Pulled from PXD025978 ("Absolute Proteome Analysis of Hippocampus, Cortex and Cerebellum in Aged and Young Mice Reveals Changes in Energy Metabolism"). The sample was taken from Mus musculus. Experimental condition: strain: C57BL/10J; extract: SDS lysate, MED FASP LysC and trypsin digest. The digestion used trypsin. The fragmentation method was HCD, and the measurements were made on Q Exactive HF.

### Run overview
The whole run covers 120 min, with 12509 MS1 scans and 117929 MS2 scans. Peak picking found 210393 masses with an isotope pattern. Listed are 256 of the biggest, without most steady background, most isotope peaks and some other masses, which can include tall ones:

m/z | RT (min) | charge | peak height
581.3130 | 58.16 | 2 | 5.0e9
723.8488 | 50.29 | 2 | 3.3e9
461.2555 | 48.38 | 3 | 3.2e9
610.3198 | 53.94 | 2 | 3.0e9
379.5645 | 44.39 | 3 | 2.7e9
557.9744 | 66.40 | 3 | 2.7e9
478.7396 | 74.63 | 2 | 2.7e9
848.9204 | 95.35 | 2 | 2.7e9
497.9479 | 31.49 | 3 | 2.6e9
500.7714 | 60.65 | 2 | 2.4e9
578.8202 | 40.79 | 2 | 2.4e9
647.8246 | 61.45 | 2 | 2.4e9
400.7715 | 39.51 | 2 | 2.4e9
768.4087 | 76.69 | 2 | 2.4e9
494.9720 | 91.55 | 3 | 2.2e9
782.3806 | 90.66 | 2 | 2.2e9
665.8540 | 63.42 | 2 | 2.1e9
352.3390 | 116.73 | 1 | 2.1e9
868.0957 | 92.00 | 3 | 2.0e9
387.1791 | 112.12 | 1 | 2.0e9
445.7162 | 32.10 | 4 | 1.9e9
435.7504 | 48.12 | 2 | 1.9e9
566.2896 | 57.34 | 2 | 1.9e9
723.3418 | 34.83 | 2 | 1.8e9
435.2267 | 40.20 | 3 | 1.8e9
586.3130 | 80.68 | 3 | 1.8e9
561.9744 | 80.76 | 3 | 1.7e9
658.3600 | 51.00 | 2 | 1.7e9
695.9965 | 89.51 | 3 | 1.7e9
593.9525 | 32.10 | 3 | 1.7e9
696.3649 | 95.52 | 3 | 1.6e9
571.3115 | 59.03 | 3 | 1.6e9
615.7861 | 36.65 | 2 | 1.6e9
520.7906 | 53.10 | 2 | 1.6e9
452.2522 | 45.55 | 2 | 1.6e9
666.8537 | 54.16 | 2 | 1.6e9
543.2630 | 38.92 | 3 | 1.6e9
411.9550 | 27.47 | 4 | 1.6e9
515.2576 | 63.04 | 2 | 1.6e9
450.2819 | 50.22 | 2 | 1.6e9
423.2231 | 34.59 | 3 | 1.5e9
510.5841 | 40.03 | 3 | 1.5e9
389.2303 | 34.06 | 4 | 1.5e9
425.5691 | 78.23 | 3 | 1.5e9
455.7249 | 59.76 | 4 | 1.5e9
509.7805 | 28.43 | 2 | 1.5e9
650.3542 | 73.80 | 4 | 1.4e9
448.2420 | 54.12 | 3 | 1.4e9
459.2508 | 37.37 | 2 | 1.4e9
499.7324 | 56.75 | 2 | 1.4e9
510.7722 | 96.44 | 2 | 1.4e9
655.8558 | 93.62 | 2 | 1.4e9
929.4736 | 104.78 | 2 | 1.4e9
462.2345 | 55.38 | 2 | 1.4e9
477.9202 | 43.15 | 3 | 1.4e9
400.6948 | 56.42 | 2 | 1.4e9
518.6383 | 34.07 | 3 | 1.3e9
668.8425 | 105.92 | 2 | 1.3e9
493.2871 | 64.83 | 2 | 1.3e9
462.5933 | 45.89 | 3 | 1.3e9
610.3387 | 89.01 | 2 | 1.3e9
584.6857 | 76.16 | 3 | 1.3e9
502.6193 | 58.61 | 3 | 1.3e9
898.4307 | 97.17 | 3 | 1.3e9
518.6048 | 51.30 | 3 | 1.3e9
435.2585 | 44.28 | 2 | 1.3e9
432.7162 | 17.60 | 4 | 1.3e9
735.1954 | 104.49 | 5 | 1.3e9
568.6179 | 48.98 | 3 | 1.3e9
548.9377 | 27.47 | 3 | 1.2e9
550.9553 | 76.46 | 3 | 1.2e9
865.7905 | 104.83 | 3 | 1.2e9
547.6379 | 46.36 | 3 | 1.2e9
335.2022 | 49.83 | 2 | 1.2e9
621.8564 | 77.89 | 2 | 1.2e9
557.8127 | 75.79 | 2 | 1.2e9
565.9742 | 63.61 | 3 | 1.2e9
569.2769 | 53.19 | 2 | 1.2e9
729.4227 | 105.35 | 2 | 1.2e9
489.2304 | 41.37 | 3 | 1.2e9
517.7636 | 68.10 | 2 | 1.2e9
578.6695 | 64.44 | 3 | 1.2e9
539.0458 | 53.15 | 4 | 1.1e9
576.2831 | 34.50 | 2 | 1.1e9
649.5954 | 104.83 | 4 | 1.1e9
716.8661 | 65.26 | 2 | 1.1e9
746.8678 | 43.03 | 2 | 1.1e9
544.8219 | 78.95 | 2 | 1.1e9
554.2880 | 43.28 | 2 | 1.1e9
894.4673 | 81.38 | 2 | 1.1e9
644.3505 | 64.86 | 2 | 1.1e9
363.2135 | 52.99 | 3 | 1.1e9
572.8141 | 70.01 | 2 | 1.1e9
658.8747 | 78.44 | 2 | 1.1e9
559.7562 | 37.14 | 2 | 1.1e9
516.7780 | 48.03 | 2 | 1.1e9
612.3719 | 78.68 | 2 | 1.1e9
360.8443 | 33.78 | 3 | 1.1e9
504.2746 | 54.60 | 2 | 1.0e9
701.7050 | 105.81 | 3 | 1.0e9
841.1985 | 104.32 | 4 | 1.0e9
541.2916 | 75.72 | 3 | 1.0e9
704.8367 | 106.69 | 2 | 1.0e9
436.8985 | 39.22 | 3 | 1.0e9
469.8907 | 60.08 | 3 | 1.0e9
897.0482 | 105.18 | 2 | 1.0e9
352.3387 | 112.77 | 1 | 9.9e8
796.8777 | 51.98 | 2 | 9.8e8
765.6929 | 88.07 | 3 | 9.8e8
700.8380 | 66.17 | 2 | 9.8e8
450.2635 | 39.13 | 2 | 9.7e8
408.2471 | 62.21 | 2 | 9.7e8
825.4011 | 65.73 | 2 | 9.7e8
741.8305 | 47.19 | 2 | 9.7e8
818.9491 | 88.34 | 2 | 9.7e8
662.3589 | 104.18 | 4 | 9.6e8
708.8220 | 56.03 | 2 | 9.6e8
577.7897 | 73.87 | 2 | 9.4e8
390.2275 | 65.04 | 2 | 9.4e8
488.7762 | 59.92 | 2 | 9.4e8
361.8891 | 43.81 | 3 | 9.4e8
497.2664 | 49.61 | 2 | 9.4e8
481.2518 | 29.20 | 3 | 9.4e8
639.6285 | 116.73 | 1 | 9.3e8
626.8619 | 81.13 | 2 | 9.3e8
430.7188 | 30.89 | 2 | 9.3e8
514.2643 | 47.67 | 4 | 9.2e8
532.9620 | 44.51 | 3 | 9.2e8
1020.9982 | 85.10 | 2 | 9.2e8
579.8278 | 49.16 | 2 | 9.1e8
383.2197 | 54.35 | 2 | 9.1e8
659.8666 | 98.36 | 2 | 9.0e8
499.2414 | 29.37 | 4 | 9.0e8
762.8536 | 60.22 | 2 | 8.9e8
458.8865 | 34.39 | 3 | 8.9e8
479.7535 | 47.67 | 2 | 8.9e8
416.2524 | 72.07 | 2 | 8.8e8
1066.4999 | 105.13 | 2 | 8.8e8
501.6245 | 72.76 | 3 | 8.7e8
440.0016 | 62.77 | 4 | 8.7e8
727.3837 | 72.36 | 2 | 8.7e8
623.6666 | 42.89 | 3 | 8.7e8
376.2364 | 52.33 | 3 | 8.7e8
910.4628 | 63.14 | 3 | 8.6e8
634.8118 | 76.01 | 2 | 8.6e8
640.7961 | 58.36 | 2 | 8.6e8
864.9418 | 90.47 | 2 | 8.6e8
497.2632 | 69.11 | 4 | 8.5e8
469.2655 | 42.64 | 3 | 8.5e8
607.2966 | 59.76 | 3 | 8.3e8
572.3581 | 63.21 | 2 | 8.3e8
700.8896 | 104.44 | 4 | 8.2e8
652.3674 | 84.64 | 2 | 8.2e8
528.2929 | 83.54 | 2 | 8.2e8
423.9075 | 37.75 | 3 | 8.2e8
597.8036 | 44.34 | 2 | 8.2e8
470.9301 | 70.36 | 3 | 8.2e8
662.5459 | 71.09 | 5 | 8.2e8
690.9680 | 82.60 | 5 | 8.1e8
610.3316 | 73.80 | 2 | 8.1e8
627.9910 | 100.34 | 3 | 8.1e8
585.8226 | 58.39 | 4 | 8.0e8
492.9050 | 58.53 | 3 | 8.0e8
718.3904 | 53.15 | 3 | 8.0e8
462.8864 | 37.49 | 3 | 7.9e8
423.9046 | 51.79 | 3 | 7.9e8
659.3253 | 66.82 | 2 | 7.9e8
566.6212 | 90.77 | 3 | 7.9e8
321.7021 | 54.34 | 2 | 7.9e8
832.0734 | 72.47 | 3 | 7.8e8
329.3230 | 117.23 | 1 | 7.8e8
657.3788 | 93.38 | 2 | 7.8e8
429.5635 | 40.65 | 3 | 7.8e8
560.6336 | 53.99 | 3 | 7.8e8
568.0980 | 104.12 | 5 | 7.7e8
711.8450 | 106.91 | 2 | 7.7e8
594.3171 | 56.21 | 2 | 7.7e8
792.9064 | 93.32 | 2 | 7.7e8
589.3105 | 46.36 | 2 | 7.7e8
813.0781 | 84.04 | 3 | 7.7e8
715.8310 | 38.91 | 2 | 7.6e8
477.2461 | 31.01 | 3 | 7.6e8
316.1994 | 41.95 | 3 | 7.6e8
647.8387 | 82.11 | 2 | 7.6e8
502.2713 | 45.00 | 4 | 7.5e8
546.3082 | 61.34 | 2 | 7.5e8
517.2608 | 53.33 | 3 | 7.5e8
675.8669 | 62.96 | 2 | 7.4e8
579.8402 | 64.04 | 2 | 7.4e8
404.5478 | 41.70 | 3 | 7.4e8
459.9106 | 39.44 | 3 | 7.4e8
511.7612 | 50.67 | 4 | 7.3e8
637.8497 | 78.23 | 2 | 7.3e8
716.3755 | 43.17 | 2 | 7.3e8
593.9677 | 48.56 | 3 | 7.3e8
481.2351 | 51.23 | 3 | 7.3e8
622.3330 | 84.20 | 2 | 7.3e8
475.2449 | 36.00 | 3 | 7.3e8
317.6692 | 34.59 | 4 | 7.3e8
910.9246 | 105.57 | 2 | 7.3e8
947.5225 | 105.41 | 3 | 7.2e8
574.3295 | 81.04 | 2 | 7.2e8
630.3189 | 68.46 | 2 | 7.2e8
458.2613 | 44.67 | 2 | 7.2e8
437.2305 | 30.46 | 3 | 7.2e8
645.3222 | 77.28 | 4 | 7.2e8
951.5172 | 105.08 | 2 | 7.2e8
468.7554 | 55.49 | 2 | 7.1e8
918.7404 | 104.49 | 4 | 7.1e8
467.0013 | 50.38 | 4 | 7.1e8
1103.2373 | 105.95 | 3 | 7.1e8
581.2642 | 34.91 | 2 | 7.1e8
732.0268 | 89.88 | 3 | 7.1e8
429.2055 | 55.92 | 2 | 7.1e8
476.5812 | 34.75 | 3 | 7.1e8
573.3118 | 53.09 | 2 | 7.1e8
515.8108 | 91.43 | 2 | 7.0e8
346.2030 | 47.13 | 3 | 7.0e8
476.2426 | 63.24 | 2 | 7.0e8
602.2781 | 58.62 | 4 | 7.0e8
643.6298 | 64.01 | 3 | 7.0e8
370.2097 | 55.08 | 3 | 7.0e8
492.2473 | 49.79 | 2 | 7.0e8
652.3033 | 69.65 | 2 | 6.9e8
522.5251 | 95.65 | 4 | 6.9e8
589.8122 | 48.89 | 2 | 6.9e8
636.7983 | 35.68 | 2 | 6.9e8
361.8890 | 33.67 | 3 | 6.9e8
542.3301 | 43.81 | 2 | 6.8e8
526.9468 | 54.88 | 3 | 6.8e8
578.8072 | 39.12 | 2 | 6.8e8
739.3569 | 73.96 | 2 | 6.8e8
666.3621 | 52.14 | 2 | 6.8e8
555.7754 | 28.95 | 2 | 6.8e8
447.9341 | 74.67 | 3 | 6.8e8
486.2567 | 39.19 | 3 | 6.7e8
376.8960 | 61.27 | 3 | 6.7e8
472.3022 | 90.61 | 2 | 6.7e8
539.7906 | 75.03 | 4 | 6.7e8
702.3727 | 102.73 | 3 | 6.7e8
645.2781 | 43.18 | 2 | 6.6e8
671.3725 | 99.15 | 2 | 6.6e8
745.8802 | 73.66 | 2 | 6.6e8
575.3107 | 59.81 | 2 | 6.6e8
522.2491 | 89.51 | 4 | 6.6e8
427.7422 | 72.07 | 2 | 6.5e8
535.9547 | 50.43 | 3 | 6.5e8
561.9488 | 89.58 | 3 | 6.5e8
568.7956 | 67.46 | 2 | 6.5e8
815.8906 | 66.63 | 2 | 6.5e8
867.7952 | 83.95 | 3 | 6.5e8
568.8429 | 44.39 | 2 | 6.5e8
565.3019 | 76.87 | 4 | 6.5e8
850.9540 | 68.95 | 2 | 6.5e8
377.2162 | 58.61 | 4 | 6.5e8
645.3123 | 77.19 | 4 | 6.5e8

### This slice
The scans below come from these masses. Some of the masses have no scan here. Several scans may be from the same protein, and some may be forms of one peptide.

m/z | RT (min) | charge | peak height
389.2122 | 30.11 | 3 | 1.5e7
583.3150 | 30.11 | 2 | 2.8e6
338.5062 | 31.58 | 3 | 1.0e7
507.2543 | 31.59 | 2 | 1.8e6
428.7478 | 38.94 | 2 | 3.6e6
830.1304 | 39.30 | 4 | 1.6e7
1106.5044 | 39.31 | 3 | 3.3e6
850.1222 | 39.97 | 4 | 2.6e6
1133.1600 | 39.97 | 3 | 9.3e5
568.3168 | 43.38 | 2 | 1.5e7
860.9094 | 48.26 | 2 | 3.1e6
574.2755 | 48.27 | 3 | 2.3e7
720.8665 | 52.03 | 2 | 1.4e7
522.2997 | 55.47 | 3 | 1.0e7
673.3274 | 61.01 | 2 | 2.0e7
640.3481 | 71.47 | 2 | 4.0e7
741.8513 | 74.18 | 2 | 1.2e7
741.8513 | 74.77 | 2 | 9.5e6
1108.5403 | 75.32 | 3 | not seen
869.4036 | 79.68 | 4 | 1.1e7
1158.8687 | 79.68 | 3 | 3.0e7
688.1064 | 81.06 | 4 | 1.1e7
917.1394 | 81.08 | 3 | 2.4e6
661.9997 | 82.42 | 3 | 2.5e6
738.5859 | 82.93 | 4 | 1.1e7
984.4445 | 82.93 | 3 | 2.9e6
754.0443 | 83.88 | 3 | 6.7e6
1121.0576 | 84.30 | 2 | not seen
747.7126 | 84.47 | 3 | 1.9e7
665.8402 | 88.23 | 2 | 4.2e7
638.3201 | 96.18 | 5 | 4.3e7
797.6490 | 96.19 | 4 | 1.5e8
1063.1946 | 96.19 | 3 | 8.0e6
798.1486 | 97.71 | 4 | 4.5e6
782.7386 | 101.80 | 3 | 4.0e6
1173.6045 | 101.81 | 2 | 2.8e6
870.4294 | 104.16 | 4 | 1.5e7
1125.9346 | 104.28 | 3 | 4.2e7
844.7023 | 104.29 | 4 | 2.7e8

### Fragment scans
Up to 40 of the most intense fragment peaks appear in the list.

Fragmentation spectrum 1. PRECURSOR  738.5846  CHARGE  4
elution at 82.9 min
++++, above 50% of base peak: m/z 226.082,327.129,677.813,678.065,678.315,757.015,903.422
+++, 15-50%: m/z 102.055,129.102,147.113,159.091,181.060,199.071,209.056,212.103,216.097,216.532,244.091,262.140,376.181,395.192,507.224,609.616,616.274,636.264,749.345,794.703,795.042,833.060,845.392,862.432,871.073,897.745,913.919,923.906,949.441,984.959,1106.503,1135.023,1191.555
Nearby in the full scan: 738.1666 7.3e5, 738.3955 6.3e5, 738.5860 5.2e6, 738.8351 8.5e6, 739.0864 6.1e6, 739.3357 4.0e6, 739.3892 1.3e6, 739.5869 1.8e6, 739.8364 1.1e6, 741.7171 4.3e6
Candidate: ENPNDLGGWAAHGDRESPADLLEMNDK 99%
Explained peaks:
y1 147.113
y2 262.140
y3 376.181
y4 507.224
y5 636.264
y6 749.345
y7 862.432
y15++ 845.392
y16++ 913.919
y16+++ 609.616
y17++ 949.441
y18++ 984.959
y20++ 1106.503
y21++ 1135.023
y21+++ 757.015
y22++ 1191.555
y22+++ 794.703
y23+++ 833.060
y24+++ 871.073
y25+++ 903.422
y25++++ 677.813
b2 244.091
y1-H2O 129.102
b2-H2O 226.082
a1 102.055
a2 216.097
int. NP 212.103
int. PND 327.129
W immonium 159.091
y25++++ isotope 678.065
y25++++ 2nd isotope 678.315
y22+++ isotope 795.042

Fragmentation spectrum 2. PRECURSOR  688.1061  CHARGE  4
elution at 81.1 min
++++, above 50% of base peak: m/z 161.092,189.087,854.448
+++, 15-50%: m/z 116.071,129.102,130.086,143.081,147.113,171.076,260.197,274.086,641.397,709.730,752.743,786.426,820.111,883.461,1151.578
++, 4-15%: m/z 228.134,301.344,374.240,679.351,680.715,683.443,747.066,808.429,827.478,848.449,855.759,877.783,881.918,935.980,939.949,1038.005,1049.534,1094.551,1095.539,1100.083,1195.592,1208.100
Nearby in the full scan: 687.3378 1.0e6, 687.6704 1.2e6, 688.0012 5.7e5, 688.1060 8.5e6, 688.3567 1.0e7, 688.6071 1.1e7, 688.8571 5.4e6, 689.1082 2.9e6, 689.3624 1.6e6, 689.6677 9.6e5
Candidate: TSCTTESTGLDRSELRSEIPVINLK 99%
Explained peaks:
y1 147.113
y2 260.197
y3 374.240
y6 683.443
y11++ 641.397
y14++ 827.478
y18+++ 680.715
y19+++ 709.730
y20+++ 752.743
y21+++ 786.426
y22+++ 820.111
y23+++ 854.448
y24+++ 883.461
b2 189.087
y1-H2O 129.102
y1-NH3 130.086
b2-H2O 171.076
b3-H2O 274.086
a2 161.092
int. IN 228.134

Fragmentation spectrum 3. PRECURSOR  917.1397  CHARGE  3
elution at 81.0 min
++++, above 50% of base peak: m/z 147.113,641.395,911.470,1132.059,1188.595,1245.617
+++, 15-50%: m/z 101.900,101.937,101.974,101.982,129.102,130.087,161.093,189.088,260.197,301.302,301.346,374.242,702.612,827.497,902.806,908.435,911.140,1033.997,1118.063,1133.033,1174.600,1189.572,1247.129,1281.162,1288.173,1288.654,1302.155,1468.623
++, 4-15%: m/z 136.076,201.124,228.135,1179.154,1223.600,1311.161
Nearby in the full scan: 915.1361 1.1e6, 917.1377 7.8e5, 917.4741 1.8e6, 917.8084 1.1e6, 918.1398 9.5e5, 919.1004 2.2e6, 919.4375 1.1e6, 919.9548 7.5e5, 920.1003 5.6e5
The same neutral mass as scan 2, in a different charge state and at about the same time. Shared peaks include scan 2's b2, y1, y2, y3, y11++ and y14++.
Candidate: TSCTTESTGLDRSELRSEIPVINLK 90%
Explained peaks:
y1 147.113
y2 260.197
y3 374.242
y11++ 641.395
y14++ 827.497
y21++ 1179.154
y23++ 1281.162
b2 189.088
b14 1468.623
b19++ 1033.997
b21++ 1132.059
b22++ 1188.595
b23++ 1245.617
b24++ 1302.155
y1-H2O 129.102
y1-NH3 130.087
a2 161.093
prec-H2O+++ 911.140
prec-NH3+++ 911.470
int. IN 228.135

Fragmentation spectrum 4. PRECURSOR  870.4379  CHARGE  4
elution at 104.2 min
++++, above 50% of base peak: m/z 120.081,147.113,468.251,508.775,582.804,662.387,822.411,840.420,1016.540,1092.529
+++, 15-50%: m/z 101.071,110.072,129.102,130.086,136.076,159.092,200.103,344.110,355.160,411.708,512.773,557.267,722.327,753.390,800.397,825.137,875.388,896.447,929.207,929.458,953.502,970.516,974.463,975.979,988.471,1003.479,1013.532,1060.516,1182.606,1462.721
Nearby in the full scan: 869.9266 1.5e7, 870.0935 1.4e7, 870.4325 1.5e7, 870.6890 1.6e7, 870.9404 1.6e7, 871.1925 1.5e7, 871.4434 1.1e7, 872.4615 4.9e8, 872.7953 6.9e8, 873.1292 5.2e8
Candidate: DRVDAPVSLATGIPCSHPSIPDSFPEQPAFLSK 90%
Explained peaks:
y1 147.113
y6 662.387
y9 1016.540
y9++ 508.775
y13 1462.721
y20++ 1092.529
b5 557.267
b7 753.390
b8 840.420
b9 953.502
b10++ 512.773
b12 1182.606
y1-H2O 129.102
y1-NH3 130.086
b8-H2O 822.411
b8-H2O++ 411.708
b9-H2O++ 468.251
b12-H2O++ 582.804
int. PEQ 355.160
Q immonium 101.071
H immonium 110.072
F immonium 120.081

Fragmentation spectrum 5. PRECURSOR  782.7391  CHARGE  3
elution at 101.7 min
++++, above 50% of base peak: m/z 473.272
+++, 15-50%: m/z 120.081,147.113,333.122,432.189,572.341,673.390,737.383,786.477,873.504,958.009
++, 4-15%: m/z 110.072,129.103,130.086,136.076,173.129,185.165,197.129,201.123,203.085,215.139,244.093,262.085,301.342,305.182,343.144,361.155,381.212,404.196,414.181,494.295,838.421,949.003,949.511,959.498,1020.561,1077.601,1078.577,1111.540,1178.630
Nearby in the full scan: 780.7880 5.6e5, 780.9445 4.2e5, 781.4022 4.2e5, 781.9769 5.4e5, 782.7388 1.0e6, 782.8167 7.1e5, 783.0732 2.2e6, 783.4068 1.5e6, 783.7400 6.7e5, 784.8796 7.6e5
Candidate: VCSAAPPSVLNETGFSLTVPASAK 99%
Explained peaks:
y1 147.113
y3 305.182
y5 473.272
y6 572.341
y7 673.390
y8 786.477
y9 873.504
y10 1020.561
y11 1077.601
y12 1178.630
y19++ 958.009
b2 203.085
b4 361.155
b5 432.189
y1-H2O 129.103
y1-NH3 130.086
y2-NH3 201.123
y19-H2O++ 949.003
y19-NH3++ 949.511
b4-H2O 343.144
b5-H2O 414.181
a5 404.196
int. VP 197.129
int. LT 215.139
int. NE 244.093
int. CSA 262.085
int. CSAA 333.122
int. PPSV 381.212
int. PPSVL 494.295
F immonium 120.081

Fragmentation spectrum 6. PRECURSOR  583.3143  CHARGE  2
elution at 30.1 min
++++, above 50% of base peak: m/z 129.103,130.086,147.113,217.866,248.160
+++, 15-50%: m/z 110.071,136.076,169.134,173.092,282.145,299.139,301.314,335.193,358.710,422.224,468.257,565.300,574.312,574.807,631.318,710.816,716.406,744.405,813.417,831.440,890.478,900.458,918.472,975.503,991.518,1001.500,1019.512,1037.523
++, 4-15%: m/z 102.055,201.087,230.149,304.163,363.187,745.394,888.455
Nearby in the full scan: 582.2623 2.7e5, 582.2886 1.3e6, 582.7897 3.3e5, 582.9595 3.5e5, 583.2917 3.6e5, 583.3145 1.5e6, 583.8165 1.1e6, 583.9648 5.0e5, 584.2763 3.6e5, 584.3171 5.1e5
Candidate: PVRDYLSSTK 99%
Explained peaks:
y1 147.113
y2 248.160
y3 335.193
y4 422.224
b4 468.257
b5 631.318
b6 744.405
b7 831.440
b8 918.472
b9 1019.512
y1-H2O 129.103
y1-NH3 130.086
y2-H2O 230.149
b7-H2O 813.417
b8-H2O 900.458
b9-H2O 1001.500
a2 169.134
a6 716.406
a8 890.478
a9 991.518
prec-H2O++ 574.312
prec-NH3++ 574.807
Y immonium 136.076

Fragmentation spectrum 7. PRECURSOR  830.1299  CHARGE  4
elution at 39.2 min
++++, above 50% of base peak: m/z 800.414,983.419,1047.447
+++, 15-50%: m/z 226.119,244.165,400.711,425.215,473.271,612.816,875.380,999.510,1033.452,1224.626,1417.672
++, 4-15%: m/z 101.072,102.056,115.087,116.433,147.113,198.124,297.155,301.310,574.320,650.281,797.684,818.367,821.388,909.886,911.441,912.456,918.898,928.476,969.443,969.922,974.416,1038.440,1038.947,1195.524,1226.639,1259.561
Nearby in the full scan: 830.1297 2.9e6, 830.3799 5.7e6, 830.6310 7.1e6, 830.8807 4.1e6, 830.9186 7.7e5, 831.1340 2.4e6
Candidate: ETPSRETVRSEMCENSEQPQAQPETPTQK 90%
Explained peaks:
y1 147.113
y4 473.271
y5 574.320
y7 800.414
y7++ 400.711
y8 928.476
y9 999.510
y11 1224.626
y11++ 612.816
b14++ 818.367
b15++ 875.380
b16++ 918.898
b17++ 983.419
b18++ 1047.447
b21++ 1195.524
b22++ 1259.561
y8-NH3 911.441
b16-H2O++ 909.886
b17-H2O++ 974.416
b18-H2O++ 1038.440
b18-NH3++ 1038.947
a1 102.056
int. QP-CO 198.124
int. QP 226.119
int. PQA 297.155
int. QPQA 425.215
Q immonium 101.072

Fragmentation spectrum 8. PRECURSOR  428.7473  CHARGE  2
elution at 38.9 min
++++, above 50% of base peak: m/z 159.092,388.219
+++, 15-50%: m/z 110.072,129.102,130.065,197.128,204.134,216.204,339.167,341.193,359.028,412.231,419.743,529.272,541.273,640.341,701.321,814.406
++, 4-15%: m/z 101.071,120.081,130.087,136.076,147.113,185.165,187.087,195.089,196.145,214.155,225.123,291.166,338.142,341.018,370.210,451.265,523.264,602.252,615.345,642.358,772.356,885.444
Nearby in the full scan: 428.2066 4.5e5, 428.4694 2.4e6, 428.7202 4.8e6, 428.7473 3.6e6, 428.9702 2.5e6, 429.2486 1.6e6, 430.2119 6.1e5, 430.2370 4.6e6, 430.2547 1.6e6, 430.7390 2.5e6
Candidate: QLNLPSGK 99%
Explained peaks:
y1 147.113
y2 204.134
y3 291.166
y4 388.219
y6 615.345
y1-H2O 129.102
y1-NH3 130.087
y4-H2O 370.210
b2-NH3 225.123
b3-NH3 339.167
b4-H2O 451.265
a1 101.071
a2 214.155
prec-H2O++ 419.743

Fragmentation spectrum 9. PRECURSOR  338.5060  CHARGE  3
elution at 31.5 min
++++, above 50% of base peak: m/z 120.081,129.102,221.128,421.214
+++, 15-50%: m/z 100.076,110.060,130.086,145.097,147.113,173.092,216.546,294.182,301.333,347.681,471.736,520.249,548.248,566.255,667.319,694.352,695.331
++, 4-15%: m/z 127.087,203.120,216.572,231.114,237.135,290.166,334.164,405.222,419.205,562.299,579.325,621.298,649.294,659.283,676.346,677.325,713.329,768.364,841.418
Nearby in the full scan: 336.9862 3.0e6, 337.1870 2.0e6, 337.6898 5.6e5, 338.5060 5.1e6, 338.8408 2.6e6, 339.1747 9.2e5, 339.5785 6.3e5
Candidate: ATFDREFK 99%
Explained peaks:
y1 147.113
y2 294.182
y4 579.325
y4++ 290.166
y5 694.352
y5++ 347.681
y6 841.418
y6++ 421.214
y7++ 471.736
b2 173.092
y1-H2O 129.102
y1-NH3 130.086
y4-NH3 562.299
y5-H2O 676.346
y5-NH3 677.325
a2 145.097
int. FDR 419.205
int. TFDR 520.249
int. FDRE 548.248
F immonium 120.081

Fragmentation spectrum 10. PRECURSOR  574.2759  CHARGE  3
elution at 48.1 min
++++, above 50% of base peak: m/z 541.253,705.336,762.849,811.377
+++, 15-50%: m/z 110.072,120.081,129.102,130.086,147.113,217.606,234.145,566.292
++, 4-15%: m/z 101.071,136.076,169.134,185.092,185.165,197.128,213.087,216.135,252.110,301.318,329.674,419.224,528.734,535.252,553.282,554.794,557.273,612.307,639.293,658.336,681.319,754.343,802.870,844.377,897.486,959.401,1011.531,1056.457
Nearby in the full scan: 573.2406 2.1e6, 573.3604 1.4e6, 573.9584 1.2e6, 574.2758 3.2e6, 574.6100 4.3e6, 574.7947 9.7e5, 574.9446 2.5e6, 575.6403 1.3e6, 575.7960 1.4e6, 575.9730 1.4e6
Candidate: VPDGEDRSALDFGQSK 99%
Explained peaks:
y1 147.113
y2 234.145
y4 419.224
y5 566.292
y6 681.319
y10++ 554.794
y11++ 612.307
y13++ 705.336
y14++ 762.849
y15++ 811.377
y15+++ 541.253
b2 197.128
y1-H2O 129.102
y1-NH3 130.086
y2-H2O 216.135
y14-NH3++ 754.343
y15-NH3++ 802.870
a2 169.134
int. PD-CO 185.092
int. PD 213.087
Q immonium 101.071
F immonium 120.081

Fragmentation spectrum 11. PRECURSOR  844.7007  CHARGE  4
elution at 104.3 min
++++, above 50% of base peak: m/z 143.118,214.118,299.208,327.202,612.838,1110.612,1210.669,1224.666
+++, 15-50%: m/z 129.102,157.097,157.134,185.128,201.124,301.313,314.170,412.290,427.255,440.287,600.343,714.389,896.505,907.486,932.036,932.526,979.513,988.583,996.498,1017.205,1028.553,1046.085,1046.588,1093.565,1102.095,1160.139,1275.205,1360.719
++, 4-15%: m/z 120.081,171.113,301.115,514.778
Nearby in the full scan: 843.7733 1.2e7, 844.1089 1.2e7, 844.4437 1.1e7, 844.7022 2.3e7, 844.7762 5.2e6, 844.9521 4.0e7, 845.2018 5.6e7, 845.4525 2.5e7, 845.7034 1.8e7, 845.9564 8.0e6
Candidate: GVGIISEGNETVEDIAARLNIPVSQVNPREAK 99%
Explained peaks:
y5 600.343
y6 714.389
y9 1028.553
y9++ 514.778
y11 1224.666
y11++ 612.838
y16++ 896.505
y17++ 932.036
y18++ 988.583
y19++ 1046.085
y20++ 1110.612
y21++ 1160.139
y22++ 1210.669
y23++ 1275.205
y25++ 1360.719
y25+++ 907.486
y27+++ 979.513
y28+++ 1017.205
b2 157.097
b3 214.118
b4 327.202
b5 440.287
y2-NH3 201.124
y20-NH3++ 1102.095
a2 129.102
a4 299.208
a5 412.290
int. GI-CO 143.118
int. IA-CO 157.134
int. GI 171.113
int. IA 185.128
int. EGN 301.115
y19++ isotope 1046.588

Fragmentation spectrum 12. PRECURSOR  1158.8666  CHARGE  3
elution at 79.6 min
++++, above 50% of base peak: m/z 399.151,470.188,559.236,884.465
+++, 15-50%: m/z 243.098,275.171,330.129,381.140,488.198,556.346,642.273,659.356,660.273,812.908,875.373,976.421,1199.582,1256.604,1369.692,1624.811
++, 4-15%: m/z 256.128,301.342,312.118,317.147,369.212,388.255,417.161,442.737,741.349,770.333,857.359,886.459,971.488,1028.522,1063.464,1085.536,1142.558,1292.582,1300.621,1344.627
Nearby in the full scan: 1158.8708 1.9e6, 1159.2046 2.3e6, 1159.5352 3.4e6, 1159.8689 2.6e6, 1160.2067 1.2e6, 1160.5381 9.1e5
Candidate: (+42.01)-AESSAATQSPSVSSSSSGAEPSALGGGGGSPGACPALGAK 99%
Explained peaks:
y3 275.171
y4 388.255
y6 556.346
y7 659.356
y10 884.465
y10++ 442.737
y11 971.488
y12 1028.522
y13 1085.536
y14 1142.558
y15 1199.582
y16 1256.604
y17 1369.692
y20 1624.811
y20++ 812.908
y31++ 1300.621
b2 243.098
b3 330.129
b4 417.161
b5 488.198
b6 559.236
b9 875.373
b3-H2O 312.118
b4-H2O 399.151
b5-H2O 470.188
b7-H2O 642.273
b8-H2O 770.333
b9-H2O 857.359
int. PSA 256.128
int. TQS 317.147
int. PSAL 369.212

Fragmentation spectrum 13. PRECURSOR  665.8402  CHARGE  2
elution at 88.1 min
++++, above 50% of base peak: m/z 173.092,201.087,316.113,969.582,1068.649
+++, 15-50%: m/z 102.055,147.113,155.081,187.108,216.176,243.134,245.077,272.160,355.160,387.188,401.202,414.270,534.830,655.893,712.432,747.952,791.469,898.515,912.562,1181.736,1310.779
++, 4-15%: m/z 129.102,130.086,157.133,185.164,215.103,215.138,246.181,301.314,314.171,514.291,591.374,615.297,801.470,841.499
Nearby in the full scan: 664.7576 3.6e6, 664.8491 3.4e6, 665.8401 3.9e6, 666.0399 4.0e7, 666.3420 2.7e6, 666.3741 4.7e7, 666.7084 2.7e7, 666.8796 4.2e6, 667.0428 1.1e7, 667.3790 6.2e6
Candidate: EEGDVLEAVLEK 90%
Explained peaks:
y1 147.113
y7 801.470
b3 316.113
y1-H2O 129.102
y1-NH3 130.086
a1 102.055

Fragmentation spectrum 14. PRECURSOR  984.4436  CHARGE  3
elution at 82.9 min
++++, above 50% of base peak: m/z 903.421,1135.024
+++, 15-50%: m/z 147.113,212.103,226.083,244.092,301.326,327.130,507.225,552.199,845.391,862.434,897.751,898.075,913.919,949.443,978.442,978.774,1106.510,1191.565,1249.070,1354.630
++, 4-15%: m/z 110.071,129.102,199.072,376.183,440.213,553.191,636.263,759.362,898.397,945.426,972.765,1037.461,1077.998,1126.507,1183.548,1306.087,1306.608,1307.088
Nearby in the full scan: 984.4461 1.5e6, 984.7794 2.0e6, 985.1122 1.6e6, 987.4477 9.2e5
The same neutral mass as scan 1, in a different charge state and at about the same time. Shared peaks include that scan's y7, y15++, y16++, y17++, y20++, y21++, y22++ and y25+++.
Candidate: ENPNDLGGWAAHGDRESPADLLEMNDK 99%
Explained peaks:
y1 147.113
y3 376.183
y4 507.225
y5 636.263
y7 862.434
y13++ 759.362
y15++ 845.391
y16++ 913.919
y17++ 949.443
y19++ 1077.998
y20++ 1106.510
y21++ 1135.024
y22++ 1191.565
y23++ 1249.070
y24++ 1306.087
y25++ 1354.630
y25+++ 903.421
b2 244.092
y1-H2O 129.102
y21-NH3++ 1126.507
b2-H2O 226.083
b5-H2O 552.199
b5-NH3 553.191
prec-H2O+++ 978.442
prec-NH3+++ 978.774
int. NP 212.103
int. PND 327.130
int. PNDL 440.213
H immonium 110.071

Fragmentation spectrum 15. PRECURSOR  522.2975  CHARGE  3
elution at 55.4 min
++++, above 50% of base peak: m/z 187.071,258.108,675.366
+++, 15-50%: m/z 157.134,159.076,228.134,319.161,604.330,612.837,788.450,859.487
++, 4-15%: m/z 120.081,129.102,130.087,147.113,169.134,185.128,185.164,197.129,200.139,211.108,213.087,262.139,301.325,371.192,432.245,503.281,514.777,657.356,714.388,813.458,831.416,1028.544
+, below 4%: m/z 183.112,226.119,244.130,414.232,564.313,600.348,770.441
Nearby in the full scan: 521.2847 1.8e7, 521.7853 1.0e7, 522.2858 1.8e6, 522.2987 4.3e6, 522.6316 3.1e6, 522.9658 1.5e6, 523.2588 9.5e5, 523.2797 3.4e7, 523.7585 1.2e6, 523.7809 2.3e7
Relative to scan 11, the neutral mass is about 1810.90 Da lighter. Recurring here: that scan's y5, y6, y9, y9++ and y11++.
Candidate: LNIPVSQVNPREAK 99%
Explained peaks:
y1 147.113
y5 600.348
y6 714.388
y7 813.458
y9 1028.544
y9++ 514.777
y10++ 564.313
y11++ 612.837
b2 228.134
y1-H2O 129.102
y1-NH3 130.087
y11-NH3++ 604.330
b2-NH3 211.108
a2 200.139
int. VSQV 414.232
Likely also present: DAALATALGDK [z=2] - b2 187.071, b3 258.108, y2 262.139, y3 319.161, b4 371.192, y4 432.245, y5 503.281, y7 675.366, y8 788.450, y9 859.487

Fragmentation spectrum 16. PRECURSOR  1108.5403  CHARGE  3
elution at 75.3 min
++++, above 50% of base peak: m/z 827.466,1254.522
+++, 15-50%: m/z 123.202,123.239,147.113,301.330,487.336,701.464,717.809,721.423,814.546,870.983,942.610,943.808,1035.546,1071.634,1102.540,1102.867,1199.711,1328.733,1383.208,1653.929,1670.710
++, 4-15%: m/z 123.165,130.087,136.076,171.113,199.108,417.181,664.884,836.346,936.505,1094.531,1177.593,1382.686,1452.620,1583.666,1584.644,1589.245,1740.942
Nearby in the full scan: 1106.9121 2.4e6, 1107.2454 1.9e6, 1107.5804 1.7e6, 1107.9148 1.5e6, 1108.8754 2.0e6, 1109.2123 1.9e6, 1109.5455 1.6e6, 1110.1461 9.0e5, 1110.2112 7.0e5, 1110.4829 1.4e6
Candidate: YSEDSRETTGGAPTMSPDLEQEQLTIRAIK 90%
Explained peaks:
y1 147.113
y4 487.336
y6 701.464
y7 814.546
y8 942.610
y9 1071.634
y10 1199.711
y11 1328.733
y11++ 664.884
y12++ 721.423
y14 1653.929
y14++ 827.466
y15 1740.942
y15++ 870.983
y16++ 936.505
y18++ 1035.546
b12 1254.522
b14 1452.620
b15 1583.666
b16 1670.710
b29++ 1589.245
y1-NH3 130.087
b14-H2O++ 717.809
prec-H2O+++ 1102.540
prec-NH3+++ 1102.867
int. PT-CO 171.113
int. PT 199.108
int. PTMS 417.181
Y immonium 136.076

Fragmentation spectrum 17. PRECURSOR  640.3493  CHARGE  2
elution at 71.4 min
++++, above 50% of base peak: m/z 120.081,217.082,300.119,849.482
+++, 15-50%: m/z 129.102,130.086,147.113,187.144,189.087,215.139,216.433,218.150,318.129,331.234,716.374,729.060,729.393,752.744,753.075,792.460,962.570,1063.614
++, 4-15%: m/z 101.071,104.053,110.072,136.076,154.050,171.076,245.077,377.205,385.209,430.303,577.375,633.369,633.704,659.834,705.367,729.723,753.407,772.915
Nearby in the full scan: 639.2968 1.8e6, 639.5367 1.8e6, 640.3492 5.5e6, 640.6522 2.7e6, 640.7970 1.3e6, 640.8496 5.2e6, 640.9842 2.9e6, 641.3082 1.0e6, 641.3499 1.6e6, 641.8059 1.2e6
Candidate: SETLGSQFVLAK 99%
Explained peaks:
y1 147.113
y2 218.150
y3 331.234
y4 430.303
y5 577.375
y7 792.460
y8 849.482
y9 962.570
y10 1063.614
b2 217.082
b3 318.129
y1-H2O 129.102
y1-NH3 130.086
b3-H2O 300.119
a2 189.087
int. TL-CO 187.144
int. TL 215.139
Q immonium 101.071
F immonium 120.081

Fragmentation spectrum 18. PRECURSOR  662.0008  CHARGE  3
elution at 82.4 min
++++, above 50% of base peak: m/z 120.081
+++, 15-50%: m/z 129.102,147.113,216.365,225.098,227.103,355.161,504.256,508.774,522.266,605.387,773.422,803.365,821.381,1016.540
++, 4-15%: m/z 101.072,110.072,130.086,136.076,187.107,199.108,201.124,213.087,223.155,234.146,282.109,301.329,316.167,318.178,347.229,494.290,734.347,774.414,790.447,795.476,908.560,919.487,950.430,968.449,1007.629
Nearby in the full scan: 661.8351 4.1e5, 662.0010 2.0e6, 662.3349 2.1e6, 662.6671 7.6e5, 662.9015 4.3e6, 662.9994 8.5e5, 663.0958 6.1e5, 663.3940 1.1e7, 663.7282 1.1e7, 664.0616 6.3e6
Against scan 4, the neutral mass is about 1494.74 Da lighter. The peaks in common include that scan's y1, y9 and y9++.
Candidate: SHPSIPDSFPEQPAFLSK 99%
Explained peaks:
y1 147.113
y2 234.146
y3 347.229
y7 790.447
y8 919.487
y9 1016.540
y9++ 508.774
b2 225.098
b5 522.266
b7 734.347
b8 821.381
b9 968.449
y1-H2O 129.102
y1-NH3 130.086
y7-NH3 773.422
b5-H2O 504.256
b8-H2O 803.365
b9-H2O 950.430
int. PE-CO 199.108
int. SI 201.124
int. PD 213.087
int. PE 227.103
int. PAF 316.167
int. PEQ 355.161
Q immonium 101.072
H immonium 110.072
F immonium 120.081

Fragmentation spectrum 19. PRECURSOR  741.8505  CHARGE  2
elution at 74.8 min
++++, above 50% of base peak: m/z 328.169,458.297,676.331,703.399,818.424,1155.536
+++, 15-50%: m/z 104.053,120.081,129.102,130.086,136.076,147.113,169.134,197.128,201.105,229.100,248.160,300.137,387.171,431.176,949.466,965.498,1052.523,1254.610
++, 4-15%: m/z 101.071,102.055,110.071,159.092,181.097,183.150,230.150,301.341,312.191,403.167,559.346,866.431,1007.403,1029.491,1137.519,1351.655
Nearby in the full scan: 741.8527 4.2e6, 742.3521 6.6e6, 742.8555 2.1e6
Candidate: MPVCSFN(+0.98)GSTPITK 99%
Explained peaks:
y1 147.113
y2 248.160
y4 458.297
y5 559.346
y7 703.399
y8 818.424
y9 965.498
y10 1052.523
y11 1155.536
y12 1254.610
y13 1351.655
y13++ 676.331
b2 229.100
b3 328.169
b4 431.176
y1-H2O 129.102
y1-NH3 130.086
y2-H2O 230.150
y11-H2O 1137.519
b10-H2O 1007.403
a2 201.105
int. PV-CO 169.134
int. PV 197.128
int. PVC 300.137
int. TPI 312.191
int. PVCS 387.171
M immonium 104.053
F immonium 120.081

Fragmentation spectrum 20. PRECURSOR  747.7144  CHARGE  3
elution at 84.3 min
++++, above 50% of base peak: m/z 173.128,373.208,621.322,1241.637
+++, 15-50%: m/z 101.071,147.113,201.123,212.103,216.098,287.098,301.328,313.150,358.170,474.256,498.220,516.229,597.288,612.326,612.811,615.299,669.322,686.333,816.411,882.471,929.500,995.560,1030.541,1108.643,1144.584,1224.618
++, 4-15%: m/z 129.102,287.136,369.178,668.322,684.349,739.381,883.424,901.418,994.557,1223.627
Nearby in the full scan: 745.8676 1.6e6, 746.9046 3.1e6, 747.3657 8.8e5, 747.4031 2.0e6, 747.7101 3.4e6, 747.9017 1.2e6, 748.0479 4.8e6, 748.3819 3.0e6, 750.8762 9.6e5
Candidate: SLEGEVASQVPNTLNEVTPEK 99%
Explained peaks:
y1 147.113
y3 373.208
y4 474.256
y7 816.411
y8 929.500
y9 1030.541
y10 1144.584
y11 1241.637
y11++ 621.322
b2 201.123
b5 516.229
b6 615.299
b7 686.333
b9 901.418
y1-H2O 129.102
y11-H2O 1223.627
y11-NH3 1224.618
y11-NH3++ 612.811
b4-H2O 369.178
b5-H2O 498.220
b6-H2O 597.288
b7-H2O 668.322
b9-H2O 883.424
a2 173.128
int. PN 212.103
int. SQ 216.098
int. ASQ 287.136
int. PNT 313.150
int. PNTLNE 669.322
Q immonium 101.071

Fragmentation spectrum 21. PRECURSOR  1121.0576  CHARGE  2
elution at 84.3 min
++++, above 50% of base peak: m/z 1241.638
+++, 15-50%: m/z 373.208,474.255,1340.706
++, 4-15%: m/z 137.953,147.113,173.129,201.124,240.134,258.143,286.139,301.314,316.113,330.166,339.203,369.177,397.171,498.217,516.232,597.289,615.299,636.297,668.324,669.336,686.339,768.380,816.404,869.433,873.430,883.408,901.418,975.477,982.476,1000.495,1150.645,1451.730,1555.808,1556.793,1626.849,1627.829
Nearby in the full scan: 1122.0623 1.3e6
The same neutral mass as scan 20, in a different charge state and at about the same time. Shared peaks include scan 20's b6, b7, b9, y1, y3, y4, y7 and y11.
Candidate: SLEGEVASQVPNTLNEVTPEK 90%
Explained peaks:
y1 147.113
y3 373.208
y4 474.255
y7 816.404
y11 1241.638
y12 1340.706
y14 1555.808
y15 1626.849
b2 201.124
b3 330.166
b5 516.232
b6 615.299
b7 686.339
b9 901.418
b10 1000.495
y2-H2O 258.143
y13-NH3 1451.730
b4-H2O 369.177
b5-H2O 498.217
b6-H2O 597.289
b7-H2O 668.324
b9-H2O 883.408
b10-H2O 982.476
a2 173.129
a9 873.430
int. GEV 286.139
int. EGE 316.113

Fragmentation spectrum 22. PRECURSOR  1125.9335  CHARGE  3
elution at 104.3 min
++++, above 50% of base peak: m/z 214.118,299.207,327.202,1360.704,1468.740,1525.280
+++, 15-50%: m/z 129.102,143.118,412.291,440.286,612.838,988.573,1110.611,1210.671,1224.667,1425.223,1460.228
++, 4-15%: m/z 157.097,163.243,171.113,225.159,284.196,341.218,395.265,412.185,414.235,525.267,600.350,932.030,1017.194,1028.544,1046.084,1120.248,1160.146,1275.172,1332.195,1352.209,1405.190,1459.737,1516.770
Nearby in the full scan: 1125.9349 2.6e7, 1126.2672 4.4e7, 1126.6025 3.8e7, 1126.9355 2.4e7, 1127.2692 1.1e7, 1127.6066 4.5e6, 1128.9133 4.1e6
The same neutral mass as scan 11, at another charge and at about the same time. Shared peaks include scan 11's y11++, y17++, y18++, y19++, y20++, y21++, y22++ and y25++.
Candidate: GVGIISEGNETVEDIAARLNIPVSQVNPREAK 99%
Explained peaks:
y5 600.350
y9 1028.544
y11 1224.667
y11++ 612.838
y17++ 932.030
y18++ 988.573
y19++ 1046.084
y20++ 1110.611
y21++ 1160.146
y22++ 1210.671
y23++ 1275.172
y24++ 1332.195
y25++ 1360.704
y26++ 1425.223
y27++ 1468.740
y28++ 1525.280
b2 157.097
b3 214.118
b4 327.202
b5 440.286
y25-NH3++ 1352.209
y27-H2O++ 1459.737
y27-NH3++ 1460.228
y28-NH3++ 1516.770
a2 129.102
a4 299.207
a5 412.291
prec-NH3+++ 1120.248
int. GI-CO 143.118
int. GI 171.113
int. GII 284.196
int. LNI 341.218
int. VSQV 414.235

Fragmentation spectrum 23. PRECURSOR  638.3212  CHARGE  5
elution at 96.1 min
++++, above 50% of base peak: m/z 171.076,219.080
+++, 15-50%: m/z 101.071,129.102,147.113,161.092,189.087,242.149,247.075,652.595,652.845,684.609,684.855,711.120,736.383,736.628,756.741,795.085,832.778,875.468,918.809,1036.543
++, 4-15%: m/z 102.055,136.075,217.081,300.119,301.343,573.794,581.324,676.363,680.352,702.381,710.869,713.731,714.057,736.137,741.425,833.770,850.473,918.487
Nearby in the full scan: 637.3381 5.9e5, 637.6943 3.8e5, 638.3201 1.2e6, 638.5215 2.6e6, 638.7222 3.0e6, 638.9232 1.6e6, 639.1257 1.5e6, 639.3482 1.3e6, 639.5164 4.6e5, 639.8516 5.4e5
Candidate: DMTSEQLDEILRDHTEIVFARTSPQQK 90%
Explained peaks:
y1 147.113
y10++ 581.324
y12++ 702.381
y18+++ 713.731
y19+++ 756.741
y20+++ 795.085
y21+++ 832.778
y22+++ 875.468
y23+++ 918.487
b2 247.075
y1-H2O 129.102
a2 219.080
Q immonium 101.071
E immonium 102.055

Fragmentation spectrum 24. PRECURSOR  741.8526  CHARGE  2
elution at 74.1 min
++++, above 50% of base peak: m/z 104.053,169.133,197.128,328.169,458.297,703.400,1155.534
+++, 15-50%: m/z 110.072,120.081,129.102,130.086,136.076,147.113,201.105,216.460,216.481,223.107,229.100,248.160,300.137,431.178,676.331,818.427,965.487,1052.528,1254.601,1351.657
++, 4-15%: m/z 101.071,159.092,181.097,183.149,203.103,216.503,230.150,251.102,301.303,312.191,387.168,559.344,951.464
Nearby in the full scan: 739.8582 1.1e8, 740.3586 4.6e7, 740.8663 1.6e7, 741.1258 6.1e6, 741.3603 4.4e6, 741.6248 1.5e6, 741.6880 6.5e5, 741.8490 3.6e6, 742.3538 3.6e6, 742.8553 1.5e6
Same precursor as scan 19. Shared peaks include that scan's y7, y8, y9, y10, y11, y12, y13 and y13++.
Candidate: MPVCSFN(+0.98)GSTPITK 99%
Explained peaks:
y1 147.113
y2 248.160
y4 458.297
y5 559.344
y7 703.400
y8 818.427
y9 965.487
y10 1052.528
y11 1155.534
y12 1254.601
y13 1351.657
y13++ 676.331
b2 229.100
b3 328.169
b4 431.178
y1-H2O 129.102
y1-NH3 130.086
y2-H2O 230.150
a2 201.105
int. PV-CO 169.133
int. PV 197.128
int. PVC 300.137
int. TPI 312.191
int. PVCS 387.168
M immonium 104.053
F immonium 120.081

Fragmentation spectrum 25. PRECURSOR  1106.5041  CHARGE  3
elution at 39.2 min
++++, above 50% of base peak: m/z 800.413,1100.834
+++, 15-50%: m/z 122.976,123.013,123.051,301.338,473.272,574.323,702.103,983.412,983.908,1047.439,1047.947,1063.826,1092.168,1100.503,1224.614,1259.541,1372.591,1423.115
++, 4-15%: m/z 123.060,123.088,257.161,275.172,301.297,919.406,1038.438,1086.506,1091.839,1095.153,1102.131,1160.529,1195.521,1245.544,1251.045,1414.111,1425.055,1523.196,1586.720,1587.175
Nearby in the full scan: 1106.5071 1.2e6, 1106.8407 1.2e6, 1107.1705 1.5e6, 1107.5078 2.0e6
Same neutral mass as scan 7, in a different charge state and at about the same time. The peaks in common include scan 7's b17++, b18++, b21++, b22++, y4, y5, y7 and y11.
Candidate: ETPSRETVRSEMCENSEQPQAQPETPTQK 90%
Explained peaks:
y2 275.172
y4 473.272
y5 574.323
y7 800.413
y11 1224.614
b17++ 983.412
b18++ 1047.439
b21++ 1195.521
b22++ 1259.541
b24++ 1372.591
b25++ 1423.115
y2-H2O 257.161
b18-H2O++ 1038.438
b22-NH3++ 1251.045
b25-H2O++ 1414.111
prec-H2O+++ 1100.503
prec-NH3+++ 1100.834
b17++ isotope 983.908
b18++ isotope 1047.947

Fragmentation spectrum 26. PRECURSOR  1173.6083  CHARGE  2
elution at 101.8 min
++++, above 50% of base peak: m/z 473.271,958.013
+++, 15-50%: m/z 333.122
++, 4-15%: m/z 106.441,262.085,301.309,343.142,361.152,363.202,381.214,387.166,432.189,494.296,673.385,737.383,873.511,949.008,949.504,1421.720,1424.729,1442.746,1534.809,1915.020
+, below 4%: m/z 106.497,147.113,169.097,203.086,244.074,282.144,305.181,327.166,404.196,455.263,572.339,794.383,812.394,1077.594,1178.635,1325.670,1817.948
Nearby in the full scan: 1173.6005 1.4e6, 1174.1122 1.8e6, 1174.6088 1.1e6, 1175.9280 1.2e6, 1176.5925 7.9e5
The same neutral mass as scan 5, in a different charge state and at about the same time. Shared peaks include that scan's y3, y5, y6, y7, y9, y11, y12 and y19++.
Candidate: VCSAAPPSVLNETGFSLTVPASAK 99%
Explained peaks:
y1 147.113
y3 305.181
y5 473.271
y6 572.339
y7 673.385
y9 873.511
y11 1077.594
y12 1178.635
y14 1421.720
y15 1534.809
y18 1817.948
y19 1915.020
y19++ 958.013
b2 203.086
b4 361.152
b5 432.189
b9 812.394
y5-H2O 455.263
y19-H2O++ 949.008
y19-NH3++ 949.504
b4-H2O 343.142
b9-H2O 794.383
a5 404.196
int. AP 169.097
int. CSA-H2O 244.074
int. CSA 262.085
int. PPS 282.144
int. SAAP 327.166
int. CSAA 333.122
int. PPSV 381.214
int. PPSVL 494.296

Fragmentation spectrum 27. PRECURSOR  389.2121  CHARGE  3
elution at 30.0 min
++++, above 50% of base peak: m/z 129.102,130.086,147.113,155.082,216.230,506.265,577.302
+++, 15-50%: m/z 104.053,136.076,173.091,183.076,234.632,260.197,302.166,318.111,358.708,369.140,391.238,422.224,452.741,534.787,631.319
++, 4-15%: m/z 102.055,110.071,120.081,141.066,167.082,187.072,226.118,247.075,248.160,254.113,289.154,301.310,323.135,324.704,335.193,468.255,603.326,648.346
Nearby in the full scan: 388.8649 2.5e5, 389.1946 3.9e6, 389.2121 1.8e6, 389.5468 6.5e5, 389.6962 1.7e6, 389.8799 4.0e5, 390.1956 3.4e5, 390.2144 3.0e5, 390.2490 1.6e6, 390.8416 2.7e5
Same neutral mass as scan 6, in a different charge state and at about the same time. The peaks in common include that scan's b4, b5, y1, y2, y3 and y4.
Candidate: PVRDYLSSTK 99%
Explained peaks:
y1 147.113
y2 248.160
y3 335.193
y4 422.224
y9++ 534.787
b4 468.255
b4++ 234.632
b5 631.319
y1-H2O 129.102
y1-NH3 130.086
b4-NH3++ 226.118
a5 603.326
Y immonium 136.076

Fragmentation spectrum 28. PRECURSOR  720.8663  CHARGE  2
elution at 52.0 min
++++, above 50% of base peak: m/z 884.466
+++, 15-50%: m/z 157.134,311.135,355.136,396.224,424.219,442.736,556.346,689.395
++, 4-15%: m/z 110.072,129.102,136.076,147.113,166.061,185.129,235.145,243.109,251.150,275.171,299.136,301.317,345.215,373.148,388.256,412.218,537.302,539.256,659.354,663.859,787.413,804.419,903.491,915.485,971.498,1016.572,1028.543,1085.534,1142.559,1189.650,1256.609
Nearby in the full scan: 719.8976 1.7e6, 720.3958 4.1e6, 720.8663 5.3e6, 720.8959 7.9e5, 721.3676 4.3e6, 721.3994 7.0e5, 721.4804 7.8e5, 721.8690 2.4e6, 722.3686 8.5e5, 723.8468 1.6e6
Compared with scan 12, the neutral mass is about 2033.86 Da lighter. Recurring here: scan 12's y6, y7, y10, y10++, y11, y13, y14 and y16.
Candidate: ALGGGGGSPGACPALGAK 99%
Explained peaks:
y1 147.113
y3 275.171
y4 388.256
y6 556.346
y7 659.354
y9 787.413
y10 884.466
y10++ 442.736
y11 971.498
y13 1085.534
y14 1142.559
y16 1256.609
b2 185.129
y1-H2O 129.102
b8-H2O 539.256
a2 157.134
int. GGSP 299.136

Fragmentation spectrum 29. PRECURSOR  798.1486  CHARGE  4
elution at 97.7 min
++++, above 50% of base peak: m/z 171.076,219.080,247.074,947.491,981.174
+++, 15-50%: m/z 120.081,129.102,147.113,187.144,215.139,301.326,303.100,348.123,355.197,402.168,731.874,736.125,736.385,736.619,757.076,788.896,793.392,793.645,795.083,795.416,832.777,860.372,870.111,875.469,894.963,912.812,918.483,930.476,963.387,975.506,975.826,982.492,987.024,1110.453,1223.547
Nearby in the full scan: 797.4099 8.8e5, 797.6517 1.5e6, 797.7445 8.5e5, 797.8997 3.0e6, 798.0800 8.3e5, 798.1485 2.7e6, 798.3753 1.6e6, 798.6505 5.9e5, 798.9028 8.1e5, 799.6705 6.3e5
Candidate: DMTSEQLDEILRDHTEIVFARTSPQQK with an M+2 precursor 85%
Explained peaks:
y1 147.113
y20+++ 795.083
y21+++ 832.777
y22+++ 875.469
y23+++ 918.483
y24+++ 947.491
y25+++ 981.174
b2 247.074
b3 348.123
y1-H2O 129.102
a2 219.080
prec-NH3++++ 793.392
F immonium 120.081
prec-NH3++++ isotope 793.645
y20+++ isotope 795.416

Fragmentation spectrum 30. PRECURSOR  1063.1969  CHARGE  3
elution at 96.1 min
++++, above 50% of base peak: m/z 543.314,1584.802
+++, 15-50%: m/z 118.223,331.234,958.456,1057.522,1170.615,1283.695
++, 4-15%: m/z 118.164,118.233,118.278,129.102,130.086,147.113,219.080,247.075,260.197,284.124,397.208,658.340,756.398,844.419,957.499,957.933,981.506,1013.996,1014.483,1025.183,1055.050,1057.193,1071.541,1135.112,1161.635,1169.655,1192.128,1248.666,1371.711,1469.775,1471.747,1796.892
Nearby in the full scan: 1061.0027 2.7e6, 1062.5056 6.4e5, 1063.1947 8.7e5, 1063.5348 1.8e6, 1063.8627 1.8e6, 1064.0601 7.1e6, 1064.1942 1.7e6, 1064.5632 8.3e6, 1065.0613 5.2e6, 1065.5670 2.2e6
Candidate: DMTSEQLDEILRDHTEIVFARTSPQQK 60%
Explained peaks:
y1 147.113
y10 1161.635
y20++ 1192.128
y21++ 1248.666
b2 247.075
y1-H2O 129.102
y1-NH3 130.086
a2 219.080
prec-H2O+++ 1057.193
prec-NH3+++ 1057.522
Likely also present: GRIAVGSDSDLVIWDPDALK [z=2] - y2 260.197, y3 331.234, y5 543.314, y6 658.340, b8 756.398, y7 844.419, y8 957.499, b10 958.456, b11 1071.541, y10 1169.655, b12 1170.615, b13 1283.695, y12 1371.711, b14 1469.775, b15 1584.802, b17 1796.892

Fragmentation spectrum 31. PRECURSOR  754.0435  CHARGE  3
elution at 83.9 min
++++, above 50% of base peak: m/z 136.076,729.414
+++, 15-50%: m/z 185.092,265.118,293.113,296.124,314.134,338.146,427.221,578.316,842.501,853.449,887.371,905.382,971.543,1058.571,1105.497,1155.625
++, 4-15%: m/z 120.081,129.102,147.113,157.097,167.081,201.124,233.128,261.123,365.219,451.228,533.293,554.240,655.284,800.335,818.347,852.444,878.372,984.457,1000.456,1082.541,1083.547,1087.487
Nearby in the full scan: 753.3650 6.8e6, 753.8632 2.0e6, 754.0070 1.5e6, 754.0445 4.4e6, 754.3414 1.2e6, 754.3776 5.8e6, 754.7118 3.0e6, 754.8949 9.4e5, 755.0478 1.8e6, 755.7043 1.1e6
Candidate: AEHICTYSLSPSELPVASVEK 99%
Explained peaks:
y1 147.113
y5 533.293
y7 729.414
y8 842.501
y9 971.543
y10 1058.571
y11 1155.625
y11++ 578.316
b3 338.146
b4 451.228
b5 554.240
b6 655.284
b7 818.347
b8 905.382
b10 1105.497
y1-H2O 129.102
b7-H2O 800.335
b8-H2O 887.371
b9-H2O 1000.456
b10-H2O 1087.487
int. SP-CO 157.097
int. SP-H2O 167.081
int. SP 185.092
int. SL 201.124
int. TY 265.118
int. PSE-H2O 296.124
int. PSE 314.134
int. PSEL 427.221
Y immonium 136.076

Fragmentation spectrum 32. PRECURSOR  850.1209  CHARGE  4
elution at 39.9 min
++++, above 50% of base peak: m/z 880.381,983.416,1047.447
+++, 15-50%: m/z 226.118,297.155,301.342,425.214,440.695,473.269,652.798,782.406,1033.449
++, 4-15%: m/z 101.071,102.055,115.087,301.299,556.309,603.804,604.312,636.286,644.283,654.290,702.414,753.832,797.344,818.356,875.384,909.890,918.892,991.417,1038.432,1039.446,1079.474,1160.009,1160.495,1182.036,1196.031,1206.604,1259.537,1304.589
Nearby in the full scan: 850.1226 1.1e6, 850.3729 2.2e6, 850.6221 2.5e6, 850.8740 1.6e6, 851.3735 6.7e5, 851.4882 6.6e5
Compared with scan 7, this peptide measures about 79.96 Da heavier. Shared peaks include that scan's b14++, b15++, b16++, b17++, b18++, b22++ and y4. Shifted by that mass, divided by the ion's charge: scan 7's y5 to 654.290, y7 to 880.381, y7++ to 440.695, y9 to 1079.474, y11 to 1304.589.
Candidate: ETPSRETVRSEMCENSEQPQAQPET(+79.97)PTQK 90%
Explained peaks:
y4 473.269
y5 654.290
y7 880.381
y7++ 440.695
y9 1079.474
y11 1304.589
y11++ 652.798
b13++ 753.832
b14++ 818.356
b15++ 875.384
b16++ 918.892
b17++ 983.416
b18++ 1047.447
b20++ 1160.009
b21+++ 797.344
b22++ 1259.537
y5-H3PO4 556.309
y5-H2O 636.286
y7-H3PO4 782.406
y8-NH3 991.417
y11-H3PO4 1206.604
y11-H3PO4++ 603.804
y11-NH3++ 644.283
b16-H2O++ 909.890
b18-H2O++ 1038.432
a1 102.055
int. QP 226.118
int. PQA 297.155
int. QPQA 425.214
Q immonium 101.071

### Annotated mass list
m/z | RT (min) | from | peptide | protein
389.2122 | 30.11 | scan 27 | PVRDYLSSTK | Rtn3
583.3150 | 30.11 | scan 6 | PVRDYLSSTK | Rtn3
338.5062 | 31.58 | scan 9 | ATFDREFK | Rtn3
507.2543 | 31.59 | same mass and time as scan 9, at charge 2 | ATFDREFK | Rtn3
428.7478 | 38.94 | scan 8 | QLNLPSGK | Atp1a2
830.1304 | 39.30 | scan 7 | ETPSRETVRSEMCENSEQPQAQPETPTQK | Rtn3
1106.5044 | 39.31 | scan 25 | ETPSRETVRSEMCENSEQPQAQPETPTQK | Rtn3
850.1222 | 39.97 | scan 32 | ETPSRETVRSEMCENSEQPQAQPET(+79.97)PTQK | Rtn3
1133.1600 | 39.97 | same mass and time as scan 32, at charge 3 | ETPSRETVRSEMCENSEQPQAQPET(+79.97)PTQK | Rtn3
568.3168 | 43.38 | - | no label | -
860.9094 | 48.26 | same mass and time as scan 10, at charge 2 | VPDGEDRSALDFGQSK | Rtn3
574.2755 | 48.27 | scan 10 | VPDGEDRSALDFGQSK | Rtn3
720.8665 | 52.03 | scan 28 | ALGGGGGSPGACPALGAK | Rtn3
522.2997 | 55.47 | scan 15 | LNIPVSQVNPREAK | Atp1a2
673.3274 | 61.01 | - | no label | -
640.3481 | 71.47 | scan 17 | SETLGSQFVLAK | Rtn3
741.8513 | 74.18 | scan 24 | MPVCSFN(+0.98)GSTPITK | Rtn3
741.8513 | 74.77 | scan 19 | MPVCSFN(+0.98)GSTPITK | Rtn3
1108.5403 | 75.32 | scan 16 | YSEDSRETTGGAPTMSPDLEQEQLTIRAIK | Rtn3
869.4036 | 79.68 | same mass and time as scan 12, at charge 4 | (+42.01)-AESSAATQSPSVSSSSSGAEPSALGGGGGSPGACPALGAK | Rtn3
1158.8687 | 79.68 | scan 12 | (+42.01)-AESSAATQSPSVSSSSSGAEPSALGGGGGSPGACPALGAK | Rtn3
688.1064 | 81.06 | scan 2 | TSCTTESTGLDRSELRSEIPVINLK | Rtn3
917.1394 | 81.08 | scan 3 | TSCTTESTGLDRSELRSEIPVINLK | Rtn3
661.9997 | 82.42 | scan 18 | SHPSIPDSFPEQPAFLSK | Rtn3
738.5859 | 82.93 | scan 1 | ENPNDLGGWAAHGDRESPADLLEMNDK | Rtn3
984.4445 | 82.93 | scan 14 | ENPNDLGGWAAHGDRESPADLLEMNDK | Rtn3
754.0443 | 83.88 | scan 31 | AEHICTYSLSPSELPVASVEK | Rtn3
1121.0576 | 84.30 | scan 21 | SLEGEVASQVPNTLNEVTPEK | Rtn3
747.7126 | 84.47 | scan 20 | SLEGEVASQVPNTLNEVTPEK | Rtn3
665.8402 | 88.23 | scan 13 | EEGDVLEAVLEK | Rtn3
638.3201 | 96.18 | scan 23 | DMTSEQLDEILRDHTEIVFARTSPQQK | Atp1a2
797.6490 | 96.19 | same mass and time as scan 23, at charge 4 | DMTSEQLDEILRDHTEIVFARTSPQQK | Atp1a2
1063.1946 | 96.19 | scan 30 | DMTSEQLDEILRDHTEIVFARTSPQQK (uncertain) | Atp1a2, if the peptide is right
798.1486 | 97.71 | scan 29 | DMTSEQLDEILRDHTEIVFARTSPQQK with an M+2 precursor | Atp1a2
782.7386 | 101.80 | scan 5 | VCSAAPPSVLNETGFSLTVPASAK | Rtn3
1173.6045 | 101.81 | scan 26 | VCSAAPPSVLNETGFSLTVPASAK | Rtn3
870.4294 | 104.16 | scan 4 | DRVDAPVSLATGIPCSHPSIPDSFPEQPAFLSK | Rtn3
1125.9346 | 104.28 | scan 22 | GVGIISEGNETVEDIAARLNIPVSQVNPREAK | Atp1a2
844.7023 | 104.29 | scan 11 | GVGIISEGNETVEDIAARLNIPVSQVNPREAK | Atp1a2

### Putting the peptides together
- Scans 1, 2, 3, 4, 5, 6, 7, 9, 10, 12, 13, 14, 16, 17, 18, 19, 20, 21, 24, 25, 26, 27, 28, 31 and 32: 17 peptides of Reticulon-3 (Rtn3, Q9ES97). These scans cover residues 2-41, 106-117, 139-171, 192-228, 242-249, 254-280, 342-366, 373-386, 400-409, 500-549, 558-581, 617-628 and 658-687 of its 964 residues.
- Scans 8, 11, 15, 22, 23 and 29: 4 peptides of Sodium/potassium-transporting ATPase subunit alpha-2 (Atp1a2, Q6PIE5). These scans cover residues 554-561, 627-658 and 669-695 of its 1020 residues. Scan 30 may belong here too.